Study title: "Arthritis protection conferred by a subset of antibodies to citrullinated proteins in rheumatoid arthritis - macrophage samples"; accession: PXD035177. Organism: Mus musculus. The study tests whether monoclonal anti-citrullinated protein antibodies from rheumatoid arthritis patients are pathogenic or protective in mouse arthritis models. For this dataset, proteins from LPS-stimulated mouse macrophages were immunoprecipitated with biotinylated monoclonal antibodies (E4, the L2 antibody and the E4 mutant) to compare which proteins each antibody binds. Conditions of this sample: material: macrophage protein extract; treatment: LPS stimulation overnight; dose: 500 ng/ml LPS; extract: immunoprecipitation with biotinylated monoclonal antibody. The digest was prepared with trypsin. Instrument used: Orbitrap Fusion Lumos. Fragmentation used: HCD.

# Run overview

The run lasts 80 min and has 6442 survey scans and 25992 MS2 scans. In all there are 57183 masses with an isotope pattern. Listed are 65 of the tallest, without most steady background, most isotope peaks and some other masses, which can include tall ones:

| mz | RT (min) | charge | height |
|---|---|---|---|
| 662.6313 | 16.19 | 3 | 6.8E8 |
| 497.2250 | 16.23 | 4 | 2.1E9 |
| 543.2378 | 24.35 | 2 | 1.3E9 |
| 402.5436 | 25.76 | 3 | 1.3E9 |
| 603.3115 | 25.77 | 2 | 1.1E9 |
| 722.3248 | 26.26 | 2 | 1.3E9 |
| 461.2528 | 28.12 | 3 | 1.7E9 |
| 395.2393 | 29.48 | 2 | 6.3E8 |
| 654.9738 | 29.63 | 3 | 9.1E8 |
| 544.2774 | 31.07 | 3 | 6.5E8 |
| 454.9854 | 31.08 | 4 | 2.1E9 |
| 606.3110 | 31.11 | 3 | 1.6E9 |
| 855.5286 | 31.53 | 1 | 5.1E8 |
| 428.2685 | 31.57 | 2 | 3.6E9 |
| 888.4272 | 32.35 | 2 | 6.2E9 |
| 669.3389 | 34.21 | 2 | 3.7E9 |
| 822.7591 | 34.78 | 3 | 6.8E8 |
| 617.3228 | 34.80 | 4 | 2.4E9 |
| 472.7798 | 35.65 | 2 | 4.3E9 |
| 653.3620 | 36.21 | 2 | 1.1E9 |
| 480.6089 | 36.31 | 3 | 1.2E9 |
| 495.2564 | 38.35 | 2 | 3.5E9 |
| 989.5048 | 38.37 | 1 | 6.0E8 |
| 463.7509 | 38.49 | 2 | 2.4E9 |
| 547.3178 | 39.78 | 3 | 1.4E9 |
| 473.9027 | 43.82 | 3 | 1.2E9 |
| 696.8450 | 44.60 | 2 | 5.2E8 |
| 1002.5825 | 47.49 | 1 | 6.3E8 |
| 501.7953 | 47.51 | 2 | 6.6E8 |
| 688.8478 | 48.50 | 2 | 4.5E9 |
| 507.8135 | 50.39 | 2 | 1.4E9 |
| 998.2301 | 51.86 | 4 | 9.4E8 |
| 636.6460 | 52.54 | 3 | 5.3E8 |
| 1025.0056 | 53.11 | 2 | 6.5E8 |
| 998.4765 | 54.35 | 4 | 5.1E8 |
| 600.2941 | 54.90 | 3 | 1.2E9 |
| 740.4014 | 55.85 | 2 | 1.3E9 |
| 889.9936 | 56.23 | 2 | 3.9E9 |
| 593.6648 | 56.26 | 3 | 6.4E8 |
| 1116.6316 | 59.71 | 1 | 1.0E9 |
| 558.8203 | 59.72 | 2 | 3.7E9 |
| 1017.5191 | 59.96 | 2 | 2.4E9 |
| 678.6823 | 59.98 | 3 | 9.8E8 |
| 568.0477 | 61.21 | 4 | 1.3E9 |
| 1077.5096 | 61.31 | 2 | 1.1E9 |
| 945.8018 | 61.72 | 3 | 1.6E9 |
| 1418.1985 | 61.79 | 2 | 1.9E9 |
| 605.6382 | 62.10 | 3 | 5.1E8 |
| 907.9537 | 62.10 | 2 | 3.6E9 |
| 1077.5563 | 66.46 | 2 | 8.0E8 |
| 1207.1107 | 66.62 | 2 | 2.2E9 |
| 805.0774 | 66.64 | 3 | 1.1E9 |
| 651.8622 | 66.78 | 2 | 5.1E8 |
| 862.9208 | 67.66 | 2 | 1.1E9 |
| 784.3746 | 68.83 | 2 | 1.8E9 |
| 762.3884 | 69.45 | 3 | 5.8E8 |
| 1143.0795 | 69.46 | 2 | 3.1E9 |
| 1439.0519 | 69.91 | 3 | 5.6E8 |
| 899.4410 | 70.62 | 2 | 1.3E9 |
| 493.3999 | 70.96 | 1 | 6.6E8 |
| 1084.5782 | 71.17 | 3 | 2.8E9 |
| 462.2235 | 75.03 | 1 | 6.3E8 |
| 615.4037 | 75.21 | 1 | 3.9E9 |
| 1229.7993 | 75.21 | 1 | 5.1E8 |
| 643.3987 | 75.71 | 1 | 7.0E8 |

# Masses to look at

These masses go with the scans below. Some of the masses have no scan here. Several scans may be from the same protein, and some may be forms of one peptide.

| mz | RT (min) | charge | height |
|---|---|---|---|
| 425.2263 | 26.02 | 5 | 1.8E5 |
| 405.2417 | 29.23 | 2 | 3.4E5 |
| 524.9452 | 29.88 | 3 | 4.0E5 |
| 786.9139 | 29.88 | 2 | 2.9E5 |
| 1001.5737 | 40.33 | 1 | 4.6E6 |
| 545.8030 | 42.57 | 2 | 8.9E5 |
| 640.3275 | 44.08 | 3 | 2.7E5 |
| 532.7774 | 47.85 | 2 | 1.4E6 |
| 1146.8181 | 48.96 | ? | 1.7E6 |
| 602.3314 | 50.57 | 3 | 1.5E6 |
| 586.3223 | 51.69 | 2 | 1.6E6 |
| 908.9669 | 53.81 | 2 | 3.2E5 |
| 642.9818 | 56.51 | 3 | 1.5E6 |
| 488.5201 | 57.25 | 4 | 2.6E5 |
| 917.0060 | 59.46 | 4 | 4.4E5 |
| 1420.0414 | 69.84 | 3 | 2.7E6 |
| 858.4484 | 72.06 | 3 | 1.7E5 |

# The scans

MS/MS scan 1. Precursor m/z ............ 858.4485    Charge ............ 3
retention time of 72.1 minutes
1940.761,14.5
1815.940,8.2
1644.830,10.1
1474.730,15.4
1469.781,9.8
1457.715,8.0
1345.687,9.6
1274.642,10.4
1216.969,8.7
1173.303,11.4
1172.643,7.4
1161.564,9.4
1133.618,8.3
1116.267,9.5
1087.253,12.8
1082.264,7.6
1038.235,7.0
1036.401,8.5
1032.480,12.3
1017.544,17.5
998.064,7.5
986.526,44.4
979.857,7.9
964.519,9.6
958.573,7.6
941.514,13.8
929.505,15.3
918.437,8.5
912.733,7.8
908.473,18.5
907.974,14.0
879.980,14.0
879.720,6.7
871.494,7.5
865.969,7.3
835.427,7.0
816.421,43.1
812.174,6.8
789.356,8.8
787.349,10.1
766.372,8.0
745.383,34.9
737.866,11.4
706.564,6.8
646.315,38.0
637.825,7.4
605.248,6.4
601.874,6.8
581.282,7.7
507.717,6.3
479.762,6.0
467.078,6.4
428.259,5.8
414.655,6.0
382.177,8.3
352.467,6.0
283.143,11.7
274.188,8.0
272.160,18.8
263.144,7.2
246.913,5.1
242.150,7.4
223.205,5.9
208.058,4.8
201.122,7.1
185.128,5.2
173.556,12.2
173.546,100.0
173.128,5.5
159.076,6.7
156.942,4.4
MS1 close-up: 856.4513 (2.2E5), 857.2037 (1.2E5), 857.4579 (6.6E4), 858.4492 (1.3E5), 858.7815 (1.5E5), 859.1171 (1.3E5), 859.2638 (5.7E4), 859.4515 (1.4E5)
Possible identities:
1. AAEMMASLLKDLAEIGIAVGNNDVK - highly likely, 90%
Source protein: Kinesin-1 heavy chain (Kif5b, Q61768)
Interpreted peaks:
242.150,int. GIA
272.160,int. ASL
581.282,b11(2+)
605.248,b6
637.825,b12(2+)
646.315,y6
737.866,b14(2+)
745.383,y7
787.349,b8-18
816.421,y8
918.437,b9
929.505,y9
964.519,b19(2+)
986.526,y10
1161.564,b11
1274.642,b12
1345.687,b13
1457.715,b14-17
1474.730,b14
1644.830,b16

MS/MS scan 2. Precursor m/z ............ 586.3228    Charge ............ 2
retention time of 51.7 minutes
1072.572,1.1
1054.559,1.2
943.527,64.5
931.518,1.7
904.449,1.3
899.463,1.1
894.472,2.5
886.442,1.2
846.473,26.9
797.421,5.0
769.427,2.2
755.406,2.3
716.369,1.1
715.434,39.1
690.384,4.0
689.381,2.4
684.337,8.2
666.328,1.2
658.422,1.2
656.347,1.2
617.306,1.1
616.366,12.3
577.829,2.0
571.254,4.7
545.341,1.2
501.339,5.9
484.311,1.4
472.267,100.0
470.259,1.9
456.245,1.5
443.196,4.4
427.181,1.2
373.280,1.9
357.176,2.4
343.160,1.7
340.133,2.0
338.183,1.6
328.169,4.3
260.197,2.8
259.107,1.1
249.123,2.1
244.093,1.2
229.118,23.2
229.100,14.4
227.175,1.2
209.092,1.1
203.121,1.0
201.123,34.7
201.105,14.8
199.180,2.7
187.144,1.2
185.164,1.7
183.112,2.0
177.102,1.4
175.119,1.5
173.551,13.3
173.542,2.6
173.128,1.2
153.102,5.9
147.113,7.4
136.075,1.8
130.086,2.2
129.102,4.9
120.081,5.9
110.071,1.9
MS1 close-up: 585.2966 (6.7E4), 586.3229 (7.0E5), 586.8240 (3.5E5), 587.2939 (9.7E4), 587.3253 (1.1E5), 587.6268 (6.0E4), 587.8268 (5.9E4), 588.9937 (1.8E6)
Possible identities:
1. VEPMVDQLLK - almost certain, 99%
Source protein: Isoleucine--tRNA ligase, cytoplasmic (Iars1, Q8BU30)
Interpreted peaks:
129.102,y1-18
130.086,y1-17
147.113,y1
199.180,int. LL-28
201.105,int. PM-28
201.123,a2
227.175,int. LL
229.100,int. PM
229.118,b2
244.093,int. DQ
260.197,y2
328.169,int. PMV
343.160,int. VDQ
357.176,int. DQL
373.280,y3
443.196,int. PMVD
456.245,int. VDQL
470.259,int. DQLL
472.267,y8(2+)
484.311,y4-17
501.339,y4
571.254,int. PMVDQ
616.366,y5
684.337,int. PMVDQL
715.434,y6
846.473,y7
943.527,y8
1054.559,y9-18
1072.572,y9

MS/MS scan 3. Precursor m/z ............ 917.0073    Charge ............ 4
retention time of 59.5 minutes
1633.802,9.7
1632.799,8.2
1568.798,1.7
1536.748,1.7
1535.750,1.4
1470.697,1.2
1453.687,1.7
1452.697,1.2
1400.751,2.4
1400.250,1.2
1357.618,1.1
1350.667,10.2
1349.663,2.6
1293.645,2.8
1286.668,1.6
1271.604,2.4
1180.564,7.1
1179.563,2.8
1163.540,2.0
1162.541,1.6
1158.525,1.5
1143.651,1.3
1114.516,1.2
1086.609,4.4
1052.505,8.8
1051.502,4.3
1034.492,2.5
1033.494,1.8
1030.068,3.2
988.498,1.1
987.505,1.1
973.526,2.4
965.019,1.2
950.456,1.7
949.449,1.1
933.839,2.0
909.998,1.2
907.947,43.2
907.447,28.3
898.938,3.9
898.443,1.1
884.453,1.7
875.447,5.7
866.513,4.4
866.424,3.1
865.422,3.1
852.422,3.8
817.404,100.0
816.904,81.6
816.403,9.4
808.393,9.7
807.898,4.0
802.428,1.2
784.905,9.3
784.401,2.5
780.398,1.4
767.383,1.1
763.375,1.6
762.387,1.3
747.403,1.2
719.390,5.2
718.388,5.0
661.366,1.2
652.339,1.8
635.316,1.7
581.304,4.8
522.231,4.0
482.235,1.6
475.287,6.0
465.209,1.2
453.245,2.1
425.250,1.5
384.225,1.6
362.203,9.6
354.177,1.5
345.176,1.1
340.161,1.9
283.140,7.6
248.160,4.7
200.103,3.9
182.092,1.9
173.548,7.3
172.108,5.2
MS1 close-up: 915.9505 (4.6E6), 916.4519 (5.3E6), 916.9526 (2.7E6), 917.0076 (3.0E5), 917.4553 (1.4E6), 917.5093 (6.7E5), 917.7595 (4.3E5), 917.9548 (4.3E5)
Possible identities:
1. APLKPYPVPTSDNILIQEQTQLKGSELEITLTK - about even, 60%
2. anything else - about even, 40%
Source protein: Isoleucine--tRNA ligase, cytoplasmic (Iars1, Q8BU30), if the peptide is right
Interpreted peaks:
248.160,y2
384.225,b7(2+)
425.250,b8-17(2+)
747.403,b14(2+)
866.513,b8
933.839,y25(3+)
965.019,y17-17(2+)
973.526,y17(2+)
1030.068,y18(2+)
1086.609,y19(2+)
1400.250,y25(2+)
1400.751,y25(2+) iso1

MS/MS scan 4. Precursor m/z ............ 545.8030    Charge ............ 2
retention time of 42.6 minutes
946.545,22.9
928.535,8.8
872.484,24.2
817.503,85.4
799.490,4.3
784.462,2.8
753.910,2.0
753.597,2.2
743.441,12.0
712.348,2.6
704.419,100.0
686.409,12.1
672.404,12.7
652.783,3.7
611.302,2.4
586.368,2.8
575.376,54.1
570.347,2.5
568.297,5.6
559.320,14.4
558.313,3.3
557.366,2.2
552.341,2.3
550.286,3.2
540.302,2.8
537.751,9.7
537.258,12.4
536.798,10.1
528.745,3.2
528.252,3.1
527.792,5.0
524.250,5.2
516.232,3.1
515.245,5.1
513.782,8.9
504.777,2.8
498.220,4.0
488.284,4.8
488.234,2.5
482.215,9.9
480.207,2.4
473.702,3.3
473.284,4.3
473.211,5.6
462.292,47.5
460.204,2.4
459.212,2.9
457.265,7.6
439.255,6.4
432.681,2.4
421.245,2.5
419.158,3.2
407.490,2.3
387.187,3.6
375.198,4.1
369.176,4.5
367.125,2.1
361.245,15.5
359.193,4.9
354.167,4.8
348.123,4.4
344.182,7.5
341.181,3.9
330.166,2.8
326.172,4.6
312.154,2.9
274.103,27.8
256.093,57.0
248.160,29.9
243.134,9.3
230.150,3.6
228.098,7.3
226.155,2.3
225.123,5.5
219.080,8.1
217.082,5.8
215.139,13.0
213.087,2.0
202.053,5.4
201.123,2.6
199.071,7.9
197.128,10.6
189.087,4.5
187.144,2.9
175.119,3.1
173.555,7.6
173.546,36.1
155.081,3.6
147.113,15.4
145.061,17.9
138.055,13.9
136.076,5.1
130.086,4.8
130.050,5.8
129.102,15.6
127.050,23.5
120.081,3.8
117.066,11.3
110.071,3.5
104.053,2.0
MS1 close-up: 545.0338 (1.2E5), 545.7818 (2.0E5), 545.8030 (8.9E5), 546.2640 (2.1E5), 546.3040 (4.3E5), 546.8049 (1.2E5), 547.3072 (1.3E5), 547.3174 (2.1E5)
Possible identities:
1. GSELEITLTK - almost certain, 99%
Source protein: Isoleucine--tRNA ligase, cytoplasmic (Iars1, Q8BU30)
Interpreted peaks:
117.066,a2
127.050,b2-18
129.102,y1-18
130.086,y1-17
145.061,b2
147.113,y1
187.144,int. IT-28
189.087,int. SE-28
197.128,int. IT-18
199.071,int. SE-18
215.139,int. IT
217.082,int. SE
225.123,int. EL-18
230.150,y2-18
243.134,int. EL
248.160,y2
256.093,b3-18
274.103,b3
312.154,int. SEL-18
326.172,int. EIT-18
330.166,int. SEL
344.182,int. EIT
359.193,a4
361.245,y3
369.176,b4-18
387.187,b4
457.265,int. LEIT
459.212,int. SELE
462.292,y4
488.234,a5
498.220,b5-18
516.232,b5
536.798,parent-18(2+)
557.366,y5-18
575.376,y5
611.302,b6-18
686.409,y6-18
704.419,y6
712.348,b7-18
799.490,y7-18
817.503,y7
928.535,y8-18
946.545,y8

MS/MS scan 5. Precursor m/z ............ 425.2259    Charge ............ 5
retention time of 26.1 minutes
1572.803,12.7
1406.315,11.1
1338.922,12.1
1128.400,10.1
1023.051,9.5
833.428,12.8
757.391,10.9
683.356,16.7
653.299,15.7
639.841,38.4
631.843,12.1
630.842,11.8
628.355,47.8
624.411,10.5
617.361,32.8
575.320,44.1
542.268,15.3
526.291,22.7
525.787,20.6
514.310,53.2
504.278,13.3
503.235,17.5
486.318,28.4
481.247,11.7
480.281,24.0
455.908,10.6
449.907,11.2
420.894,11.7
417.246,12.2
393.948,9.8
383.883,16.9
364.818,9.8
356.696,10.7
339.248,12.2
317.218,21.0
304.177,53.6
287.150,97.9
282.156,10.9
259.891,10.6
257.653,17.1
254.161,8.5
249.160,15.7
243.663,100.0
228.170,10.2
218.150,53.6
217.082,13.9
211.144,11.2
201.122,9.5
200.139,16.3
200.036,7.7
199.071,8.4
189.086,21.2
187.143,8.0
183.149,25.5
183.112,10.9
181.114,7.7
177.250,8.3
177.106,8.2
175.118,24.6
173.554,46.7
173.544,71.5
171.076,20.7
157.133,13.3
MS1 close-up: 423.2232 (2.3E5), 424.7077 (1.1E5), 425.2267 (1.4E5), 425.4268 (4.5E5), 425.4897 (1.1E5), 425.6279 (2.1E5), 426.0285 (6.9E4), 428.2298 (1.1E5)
Possible identities:
1. FRPLNESEVNRGDKYVAK - almost certain, 99%
Source protein: Kinesin-1 heavy chain (Kif5b, Q61768)
Interpreted peaks:
200.139,y2-18
218.150,y2
287.150,b2-17
304.177,b2
317.218,y3
383.883,y10(3+)
455.908,y12(3+)
480.281,y4
486.318,a4
514.310,b4
525.787,y9(2+)
526.291,y9(2+) iso1
575.320,y10(2+)
628.355,b5
630.842,y11-18(2+)
639.841,y11(2+)
683.356,y12(2+)
757.391,b6

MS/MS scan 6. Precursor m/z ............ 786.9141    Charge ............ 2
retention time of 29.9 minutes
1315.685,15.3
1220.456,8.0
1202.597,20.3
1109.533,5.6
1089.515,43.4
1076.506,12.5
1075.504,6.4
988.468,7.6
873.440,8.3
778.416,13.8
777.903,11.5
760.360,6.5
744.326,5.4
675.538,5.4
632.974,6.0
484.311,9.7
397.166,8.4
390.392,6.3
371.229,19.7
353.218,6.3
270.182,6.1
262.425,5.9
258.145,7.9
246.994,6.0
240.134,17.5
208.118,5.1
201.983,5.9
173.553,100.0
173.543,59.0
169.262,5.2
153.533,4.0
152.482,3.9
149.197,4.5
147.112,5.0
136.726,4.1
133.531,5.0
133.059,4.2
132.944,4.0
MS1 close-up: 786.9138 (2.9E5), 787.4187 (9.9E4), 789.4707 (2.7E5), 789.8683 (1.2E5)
Possible identities:
1. EKLITDLQDQNQK - almost certain, 99%
Source protein: Kinesin-1 heavy chain (Kif5b, Q61768)
Interpreted peaks:
147.112,y1
240.134,b2-18
258.145,b2
353.218,b3-18
371.229,b3
484.311,b4
760.360,y6
777.903,parent-18(2+)
873.440,y7
988.468,y8
1089.515,y9
1202.597,y10
1315.685,y11

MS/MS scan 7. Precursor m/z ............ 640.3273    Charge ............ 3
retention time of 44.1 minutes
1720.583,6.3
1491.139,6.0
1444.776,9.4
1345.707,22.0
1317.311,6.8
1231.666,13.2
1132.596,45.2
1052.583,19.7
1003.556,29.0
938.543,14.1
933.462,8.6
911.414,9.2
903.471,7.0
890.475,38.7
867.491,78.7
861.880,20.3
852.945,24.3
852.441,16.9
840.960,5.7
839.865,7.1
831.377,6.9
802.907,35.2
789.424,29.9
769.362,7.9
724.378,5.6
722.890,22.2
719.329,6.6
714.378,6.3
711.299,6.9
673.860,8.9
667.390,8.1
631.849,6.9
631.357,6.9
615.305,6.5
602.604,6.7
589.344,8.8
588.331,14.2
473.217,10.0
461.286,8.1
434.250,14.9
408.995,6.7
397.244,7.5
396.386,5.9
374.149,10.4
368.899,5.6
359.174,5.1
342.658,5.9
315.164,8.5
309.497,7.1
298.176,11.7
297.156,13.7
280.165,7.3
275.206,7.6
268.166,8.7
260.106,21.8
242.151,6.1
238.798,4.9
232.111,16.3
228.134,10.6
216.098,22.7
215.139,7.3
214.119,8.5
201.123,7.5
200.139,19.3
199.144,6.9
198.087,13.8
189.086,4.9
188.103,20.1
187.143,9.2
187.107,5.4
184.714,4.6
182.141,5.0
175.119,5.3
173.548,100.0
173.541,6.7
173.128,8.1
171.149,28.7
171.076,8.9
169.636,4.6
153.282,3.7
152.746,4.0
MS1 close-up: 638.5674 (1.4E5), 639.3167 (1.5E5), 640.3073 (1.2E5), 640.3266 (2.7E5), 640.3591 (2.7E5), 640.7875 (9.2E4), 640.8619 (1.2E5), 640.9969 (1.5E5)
Possible identities:
1. NTVC[+57.0215]VNVELTAEQWKK - almost certain, 99%
Source protein: Kinesin-1 heavy chain (Kif5b, Q61768)
Interpreted peaks:
188.103,a2
198.087,b2-18
216.098,b2
275.206,y2
297.156,b3-18
315.164,b3
359.174,int. VC[+57.0215]V
374.149,int. C[+57.0215]VN
461.286,y3
473.217,int. VC[+57.0215]VN
589.344,y4
714.378,y12-17(2+)
722.890,y12(2+)
769.362,b7-18
789.424,y6
802.907,y13(2+)
852.441,y14(2+)
852.945,y14(2+) iso1
890.475,y7
1003.556,y8
1132.596,y9
1231.666,y10
1345.707,y11
1444.776,y12

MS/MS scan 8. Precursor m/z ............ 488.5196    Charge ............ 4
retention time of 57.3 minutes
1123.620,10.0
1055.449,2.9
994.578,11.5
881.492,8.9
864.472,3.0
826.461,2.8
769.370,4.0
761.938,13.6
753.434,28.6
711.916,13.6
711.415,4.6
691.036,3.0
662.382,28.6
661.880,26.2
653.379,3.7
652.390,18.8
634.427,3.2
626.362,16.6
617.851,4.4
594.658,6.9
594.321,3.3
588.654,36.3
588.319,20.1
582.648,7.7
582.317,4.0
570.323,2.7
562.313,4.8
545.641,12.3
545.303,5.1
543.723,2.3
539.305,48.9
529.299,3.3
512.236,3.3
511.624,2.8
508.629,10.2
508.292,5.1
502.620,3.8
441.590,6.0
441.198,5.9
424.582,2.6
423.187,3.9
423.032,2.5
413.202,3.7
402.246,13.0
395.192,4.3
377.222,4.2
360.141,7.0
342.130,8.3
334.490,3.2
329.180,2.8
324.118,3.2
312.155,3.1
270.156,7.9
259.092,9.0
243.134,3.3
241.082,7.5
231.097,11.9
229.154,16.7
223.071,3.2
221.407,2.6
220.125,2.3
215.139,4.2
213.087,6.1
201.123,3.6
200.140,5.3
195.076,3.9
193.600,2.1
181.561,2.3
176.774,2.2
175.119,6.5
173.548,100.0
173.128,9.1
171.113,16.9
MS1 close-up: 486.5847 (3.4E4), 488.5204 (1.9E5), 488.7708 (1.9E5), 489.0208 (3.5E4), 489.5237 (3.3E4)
Possible identities:
1. GLEETVAKELQTLHNLR - almost certain, 99%
Source protein: Kinesin-1 heavy chain (Kif5b, Q61768)
Interpreted peaks:
171.113,b2
175.119,y1
270.156,y4(2+)
329.180,int. AKE
342.130,int. EET-18
360.141,int. EET
377.222,y6(2+)
402.246,y3
441.590,y11(3+)
508.292,y13(3+)
512.236,b5-18
539.305,y4
562.313,y9(2+)
594.321,y15(3+)
594.658,y15(3+) iso1
617.851,y10-17(2+)
626.362,y10(2+)
652.390,y5
661.880,y11(2+)
662.382,y11(2+) iso1
711.415,y12(2+)
753.434,y6
761.938,y13(2+)
826.461,y14(2+)
864.472,y7-17
881.492,y7
994.578,y8
1123.620,y9

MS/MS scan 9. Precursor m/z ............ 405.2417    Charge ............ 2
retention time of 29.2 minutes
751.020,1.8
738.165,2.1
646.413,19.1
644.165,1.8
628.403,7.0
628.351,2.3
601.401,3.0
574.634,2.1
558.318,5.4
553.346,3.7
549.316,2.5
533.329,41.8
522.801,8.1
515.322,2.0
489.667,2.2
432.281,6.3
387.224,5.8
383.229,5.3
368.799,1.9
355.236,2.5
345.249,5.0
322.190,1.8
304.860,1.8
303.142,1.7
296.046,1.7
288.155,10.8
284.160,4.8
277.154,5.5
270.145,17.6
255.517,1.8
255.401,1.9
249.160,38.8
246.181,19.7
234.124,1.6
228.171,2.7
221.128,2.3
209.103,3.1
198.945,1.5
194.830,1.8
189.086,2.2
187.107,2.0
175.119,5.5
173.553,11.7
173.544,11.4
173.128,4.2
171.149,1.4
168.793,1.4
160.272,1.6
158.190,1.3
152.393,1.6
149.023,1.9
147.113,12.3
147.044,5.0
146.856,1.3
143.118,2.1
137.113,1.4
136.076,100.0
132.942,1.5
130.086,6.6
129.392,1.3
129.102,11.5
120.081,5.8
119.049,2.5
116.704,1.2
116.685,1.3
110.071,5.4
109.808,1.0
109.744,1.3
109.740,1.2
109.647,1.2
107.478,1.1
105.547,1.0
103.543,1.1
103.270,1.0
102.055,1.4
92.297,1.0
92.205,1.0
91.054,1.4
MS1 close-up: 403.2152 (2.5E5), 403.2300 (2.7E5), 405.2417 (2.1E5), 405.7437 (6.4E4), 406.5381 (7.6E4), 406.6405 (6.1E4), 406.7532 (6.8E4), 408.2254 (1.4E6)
Possible identities:
1. YLTSVVK - almost certain, 99%
Source protein: Cytochrome b-245 light chain (Cyba, Q61462)
Interpreted peaks:
129.102,y1-18
130.086,y1-17
136.076,Y immonium
147.113,y1
187.107,int. SV
189.086,int. TS
228.171,y2-18
246.181,y2
249.160,a2
270.145,int. TSV-18
277.154,b2
288.155,int. TSV
345.249,y3
387.224,int. TSVV
432.281,y4
515.322,y5-18
533.329,y5
628.403,y6-18
646.413,y6

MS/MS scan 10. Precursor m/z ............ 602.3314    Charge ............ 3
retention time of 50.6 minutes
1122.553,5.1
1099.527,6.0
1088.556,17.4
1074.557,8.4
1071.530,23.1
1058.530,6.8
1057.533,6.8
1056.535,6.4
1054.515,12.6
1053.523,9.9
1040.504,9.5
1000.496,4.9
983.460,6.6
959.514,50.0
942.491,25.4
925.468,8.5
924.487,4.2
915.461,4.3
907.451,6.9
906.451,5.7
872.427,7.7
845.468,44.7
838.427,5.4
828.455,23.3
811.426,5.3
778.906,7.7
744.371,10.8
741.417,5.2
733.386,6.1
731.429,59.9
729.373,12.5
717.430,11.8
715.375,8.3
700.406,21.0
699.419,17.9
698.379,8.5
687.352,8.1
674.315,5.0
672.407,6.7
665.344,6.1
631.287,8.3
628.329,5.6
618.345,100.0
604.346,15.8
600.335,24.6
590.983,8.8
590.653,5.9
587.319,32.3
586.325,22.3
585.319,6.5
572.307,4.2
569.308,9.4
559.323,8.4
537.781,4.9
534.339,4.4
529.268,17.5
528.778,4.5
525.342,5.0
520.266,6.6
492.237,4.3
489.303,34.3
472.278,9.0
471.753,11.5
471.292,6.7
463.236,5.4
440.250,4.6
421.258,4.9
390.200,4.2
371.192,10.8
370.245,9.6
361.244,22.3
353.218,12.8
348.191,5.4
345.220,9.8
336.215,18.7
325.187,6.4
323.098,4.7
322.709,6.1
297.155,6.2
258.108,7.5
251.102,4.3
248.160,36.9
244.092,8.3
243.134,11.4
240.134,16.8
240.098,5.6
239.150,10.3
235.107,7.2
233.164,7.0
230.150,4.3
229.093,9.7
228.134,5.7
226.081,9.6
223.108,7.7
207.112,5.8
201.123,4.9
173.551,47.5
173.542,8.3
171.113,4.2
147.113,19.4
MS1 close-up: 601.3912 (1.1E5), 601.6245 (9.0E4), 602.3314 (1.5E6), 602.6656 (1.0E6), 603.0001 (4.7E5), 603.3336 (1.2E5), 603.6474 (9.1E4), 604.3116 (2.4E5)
Possible identities:
1. QKISFLENNLEQLTK - almost certain, 99%
Source protein: Kinesin-1 heavy chain (Kif5b, Q61768) (or a close relative)
Interpreted peaks:
147.113,y1
201.123,int. IS
207.112,int. SF-28
226.081,int. EN-18
228.134,int. NL
229.093,int. NN
230.150,y2-18
235.107,int. SF
239.150,b2-18
240.098,int. EQ-18
240.134,b2-17
243.134,int. LE
244.092,int. EN
248.160,y2
258.108,int. EQ
348.191,int. ISF
353.218,b3-17
361.244,y3
370.245,b3
371.192,int. LEQ
390.200,int. FLE
440.250,b4-17
471.292,y4-18
471.753,b8-18(2+)
472.278,y4-17
489.303,y4
528.778,b9-18(2+)
529.268,b9-17(2+)
537.781,b9(2+)
585.319,b10-18(2+)
587.319,b5-17
600.335,y5-18
604.346,b5
618.345,y5
699.419,b6-18
700.406,b6-17
717.430,b6
731.429,y6
828.455,b7-18
845.468,y7
959.514,y8
1057.533,b9-17
1058.530,b9-17 iso1
1071.530,y9-17
1074.557,b9
1088.556,y9

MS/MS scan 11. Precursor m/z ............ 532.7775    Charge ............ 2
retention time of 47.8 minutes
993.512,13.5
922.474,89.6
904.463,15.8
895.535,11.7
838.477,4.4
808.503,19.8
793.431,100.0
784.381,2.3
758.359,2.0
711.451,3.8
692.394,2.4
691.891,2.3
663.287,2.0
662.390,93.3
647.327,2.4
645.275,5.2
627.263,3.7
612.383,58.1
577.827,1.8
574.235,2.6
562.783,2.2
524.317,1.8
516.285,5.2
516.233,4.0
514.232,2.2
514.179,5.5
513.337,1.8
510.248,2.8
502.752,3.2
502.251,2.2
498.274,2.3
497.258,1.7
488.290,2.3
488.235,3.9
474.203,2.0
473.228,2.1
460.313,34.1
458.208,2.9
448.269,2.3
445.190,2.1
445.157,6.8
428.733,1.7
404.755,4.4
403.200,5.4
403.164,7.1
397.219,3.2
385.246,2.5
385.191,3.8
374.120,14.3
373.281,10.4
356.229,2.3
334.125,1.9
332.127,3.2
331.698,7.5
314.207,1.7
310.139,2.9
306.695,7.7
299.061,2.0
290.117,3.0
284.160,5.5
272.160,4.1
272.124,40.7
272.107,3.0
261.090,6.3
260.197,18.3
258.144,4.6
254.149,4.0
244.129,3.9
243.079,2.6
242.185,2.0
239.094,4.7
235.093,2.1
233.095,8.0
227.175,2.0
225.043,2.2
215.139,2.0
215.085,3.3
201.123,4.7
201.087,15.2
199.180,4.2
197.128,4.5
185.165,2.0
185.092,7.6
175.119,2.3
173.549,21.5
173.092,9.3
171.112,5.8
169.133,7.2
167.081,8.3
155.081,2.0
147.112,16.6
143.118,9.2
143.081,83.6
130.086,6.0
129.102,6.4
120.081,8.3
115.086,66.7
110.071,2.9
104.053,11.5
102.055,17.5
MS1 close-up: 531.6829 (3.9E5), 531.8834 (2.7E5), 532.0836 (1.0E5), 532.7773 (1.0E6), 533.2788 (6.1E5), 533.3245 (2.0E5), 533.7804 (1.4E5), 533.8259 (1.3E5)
Possible identities:
1. AAEMMASLLK - almost certain, 99%
Source protein: Kinesin-1 heavy chain (Kif5b, Q61768)
Interpreted peaks:
102.055,E immonium
104.053,M immonium
115.086,a2
129.102,y1-18
130.086,y1-17
143.081,b2
147.112,y1
173.092,int. AE-28
199.180,int. LL-28
201.087,int. AE
201.123,int. SL
227.175,int. LL
233.095,int. EM-28
242.185,y2-18
243.079,int. EM-18
244.129,a3
254.149,int. ASL-18
260.197,y2
261.090,int. EM
272.107,int. MAS-18
272.124,b3
272.160,int. ASL
290.117,int. MAS
314.207,int. SLL
331.698,y6(2+)
332.127,int. AEM
334.125,int. MMA
373.281,y3
385.246,int. ASLL
397.219,y7(2+)
403.164,b4
403.200,int. MASL
460.313,y4
497.258,y9(2+)
513.337,y5-18
662.390,y6
793.431,y7
904.463,y8-18
922.474,y8
993.512,y9

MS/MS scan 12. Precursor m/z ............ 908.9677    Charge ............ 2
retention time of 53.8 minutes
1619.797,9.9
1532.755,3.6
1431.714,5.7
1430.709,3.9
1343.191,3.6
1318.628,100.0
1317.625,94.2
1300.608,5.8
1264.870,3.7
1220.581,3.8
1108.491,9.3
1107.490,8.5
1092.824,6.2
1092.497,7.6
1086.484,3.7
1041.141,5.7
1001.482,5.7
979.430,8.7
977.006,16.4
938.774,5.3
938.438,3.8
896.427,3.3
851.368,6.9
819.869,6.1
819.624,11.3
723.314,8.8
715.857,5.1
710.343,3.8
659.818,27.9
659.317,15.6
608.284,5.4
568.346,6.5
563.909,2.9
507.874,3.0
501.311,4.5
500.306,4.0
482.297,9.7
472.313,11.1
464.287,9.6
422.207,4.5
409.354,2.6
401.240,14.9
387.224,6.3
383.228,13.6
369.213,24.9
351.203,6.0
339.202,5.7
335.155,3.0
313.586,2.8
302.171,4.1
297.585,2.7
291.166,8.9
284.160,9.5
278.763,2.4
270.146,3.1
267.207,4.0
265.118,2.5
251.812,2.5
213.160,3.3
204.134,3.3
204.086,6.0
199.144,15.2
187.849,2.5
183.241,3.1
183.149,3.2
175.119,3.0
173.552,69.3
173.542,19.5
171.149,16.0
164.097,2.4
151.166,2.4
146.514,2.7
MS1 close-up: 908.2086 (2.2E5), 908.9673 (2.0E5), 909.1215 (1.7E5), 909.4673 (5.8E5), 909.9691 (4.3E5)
Possible identities:
1. VVSTLPIQQQDWMSGK - more likely than not, 75%
2. anything else - less likely, 25%
Interpreted peaks:
171.149,a2
199.144,b2
204.134,y2
284.160,int. STL-18
291.166,y3
302.171,int. STL
339.202,int. PIQ
369.213,b4-18
387.224,b4
401.240,int. VSTL
422.207,y4
472.313,a5
482.297,b5-18
500.306,b5
608.284,y5
659.317,y11(2+)
710.343,int. PIQQQD
715.857,y12(2+)
723.314,y6
851.368,y7
979.430,y8
1107.490,y9
1108.491,y9 iso1
1220.581,y10
1300.608,y11-17
1317.625,y11
1318.628,y11 iso1
1430.709,y12
1431.714,y12 iso1

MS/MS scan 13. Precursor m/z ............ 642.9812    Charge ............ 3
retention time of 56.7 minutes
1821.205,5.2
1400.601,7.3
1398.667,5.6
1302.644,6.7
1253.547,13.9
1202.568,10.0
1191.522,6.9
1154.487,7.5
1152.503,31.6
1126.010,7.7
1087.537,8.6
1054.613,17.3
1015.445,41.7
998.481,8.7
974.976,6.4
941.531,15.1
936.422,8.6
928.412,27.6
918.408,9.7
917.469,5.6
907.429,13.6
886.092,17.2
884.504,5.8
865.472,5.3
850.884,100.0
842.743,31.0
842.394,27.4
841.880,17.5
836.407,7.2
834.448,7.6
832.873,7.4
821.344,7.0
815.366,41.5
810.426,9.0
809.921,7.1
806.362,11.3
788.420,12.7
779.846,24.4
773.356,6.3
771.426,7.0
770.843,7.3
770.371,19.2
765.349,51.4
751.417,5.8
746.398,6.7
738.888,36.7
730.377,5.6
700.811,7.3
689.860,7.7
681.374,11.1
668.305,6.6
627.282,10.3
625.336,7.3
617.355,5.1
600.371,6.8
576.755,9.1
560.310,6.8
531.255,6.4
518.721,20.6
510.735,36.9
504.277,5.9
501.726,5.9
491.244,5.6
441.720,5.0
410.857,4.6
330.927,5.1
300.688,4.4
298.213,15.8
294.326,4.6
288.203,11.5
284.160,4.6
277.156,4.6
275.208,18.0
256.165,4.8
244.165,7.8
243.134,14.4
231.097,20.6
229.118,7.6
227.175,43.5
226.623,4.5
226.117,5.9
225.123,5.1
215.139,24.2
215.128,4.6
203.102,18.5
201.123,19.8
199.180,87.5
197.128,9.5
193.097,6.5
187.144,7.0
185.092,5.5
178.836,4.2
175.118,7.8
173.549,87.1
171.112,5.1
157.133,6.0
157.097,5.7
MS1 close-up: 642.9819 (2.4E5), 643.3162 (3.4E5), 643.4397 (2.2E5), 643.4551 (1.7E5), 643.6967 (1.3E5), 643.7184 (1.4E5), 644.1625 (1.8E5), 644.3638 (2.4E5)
Possible identities:
1. LLAAGTFTHSYPFC[+57.0215]WR - almost certain, 99%
Source protein: Isoleucine--tRNA ligase, cytoplasmic (Iars1, Q8BU30)
Interpreted peaks:
175.118,y1
199.180,a2
227.175,b2
256.165,int. LAA
298.213,b3
576.755,y8(2+)
627.282,y9(2+)
700.811,y10(2+)
765.349,y5
770.843,y12-18(2+)
779.846,y12(2+)
806.362,y13-18(2+)
815.366,y13(2+)
841.880,y14-18(2+)
850.884,y14(2+)
907.429,y15(2+)
928.412,y6
1015.445,y7
1152.503,y8
1253.547,y9

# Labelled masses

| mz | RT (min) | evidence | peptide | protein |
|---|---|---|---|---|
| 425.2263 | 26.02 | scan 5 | FRPLNESEVNRGDKYVAK | Kif5b |
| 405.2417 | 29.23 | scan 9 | YLTSVVK | Cyba |
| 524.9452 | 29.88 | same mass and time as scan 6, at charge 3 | EKLITDLQDQNQK | Kif5b |
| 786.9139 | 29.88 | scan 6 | EKLITDLQDQNQK | Kif5b |
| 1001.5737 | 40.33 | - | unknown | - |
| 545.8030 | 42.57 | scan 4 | GSELEITLTK | Iars1 |
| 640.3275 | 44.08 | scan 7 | NTVC[+57.0215]VNVELTAEQWKK | Kif5b |
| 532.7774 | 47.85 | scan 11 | AAEMMASLLK | Kif5b |
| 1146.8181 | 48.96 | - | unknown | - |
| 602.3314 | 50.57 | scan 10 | QKISFLENNLEQLTK | Kif5b (or a close relative) |
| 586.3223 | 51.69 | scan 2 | VEPMVDQLLK | Iars1 |
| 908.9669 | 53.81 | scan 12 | VVSTLPIQQQDWMSGK (uncertain) | - |
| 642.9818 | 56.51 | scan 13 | LLAAGTFTHSYPFC[+57.0215]WR | Iars1 |
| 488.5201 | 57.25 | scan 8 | GLEETVAKELQTLHNLR | Kif5b |
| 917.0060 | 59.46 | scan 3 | APLKPYPVPTSDNILIQEQTQLKGSELEITLTK (uncertain) | Iars1, if the peptide is right |
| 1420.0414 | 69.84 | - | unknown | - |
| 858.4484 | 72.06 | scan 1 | AAEMMASLLKDLAEIGIAVGNNDVK | Kif5b |

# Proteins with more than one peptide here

- Scans 1, 5, 6, 7, 8, 10 and 11: 7 peptides of Kinesin-1 heavy chain (Kif5b, Q61768). These scans cover residues 15-32, 327-342, 551-575, 727-739, 784-800 and 830-844 of its 963 residues. 1 of the peptides could also come from a close relative.
- Scans 2, 4 and 13: 3 peptides of Isoleucine--tRNA ligase, cytoplasmic (Iars1, Q8BU30). These scans cover residues 387-402, 419-428 and 1062-1071 of its 1262 residues. Scan 3 may belong here too.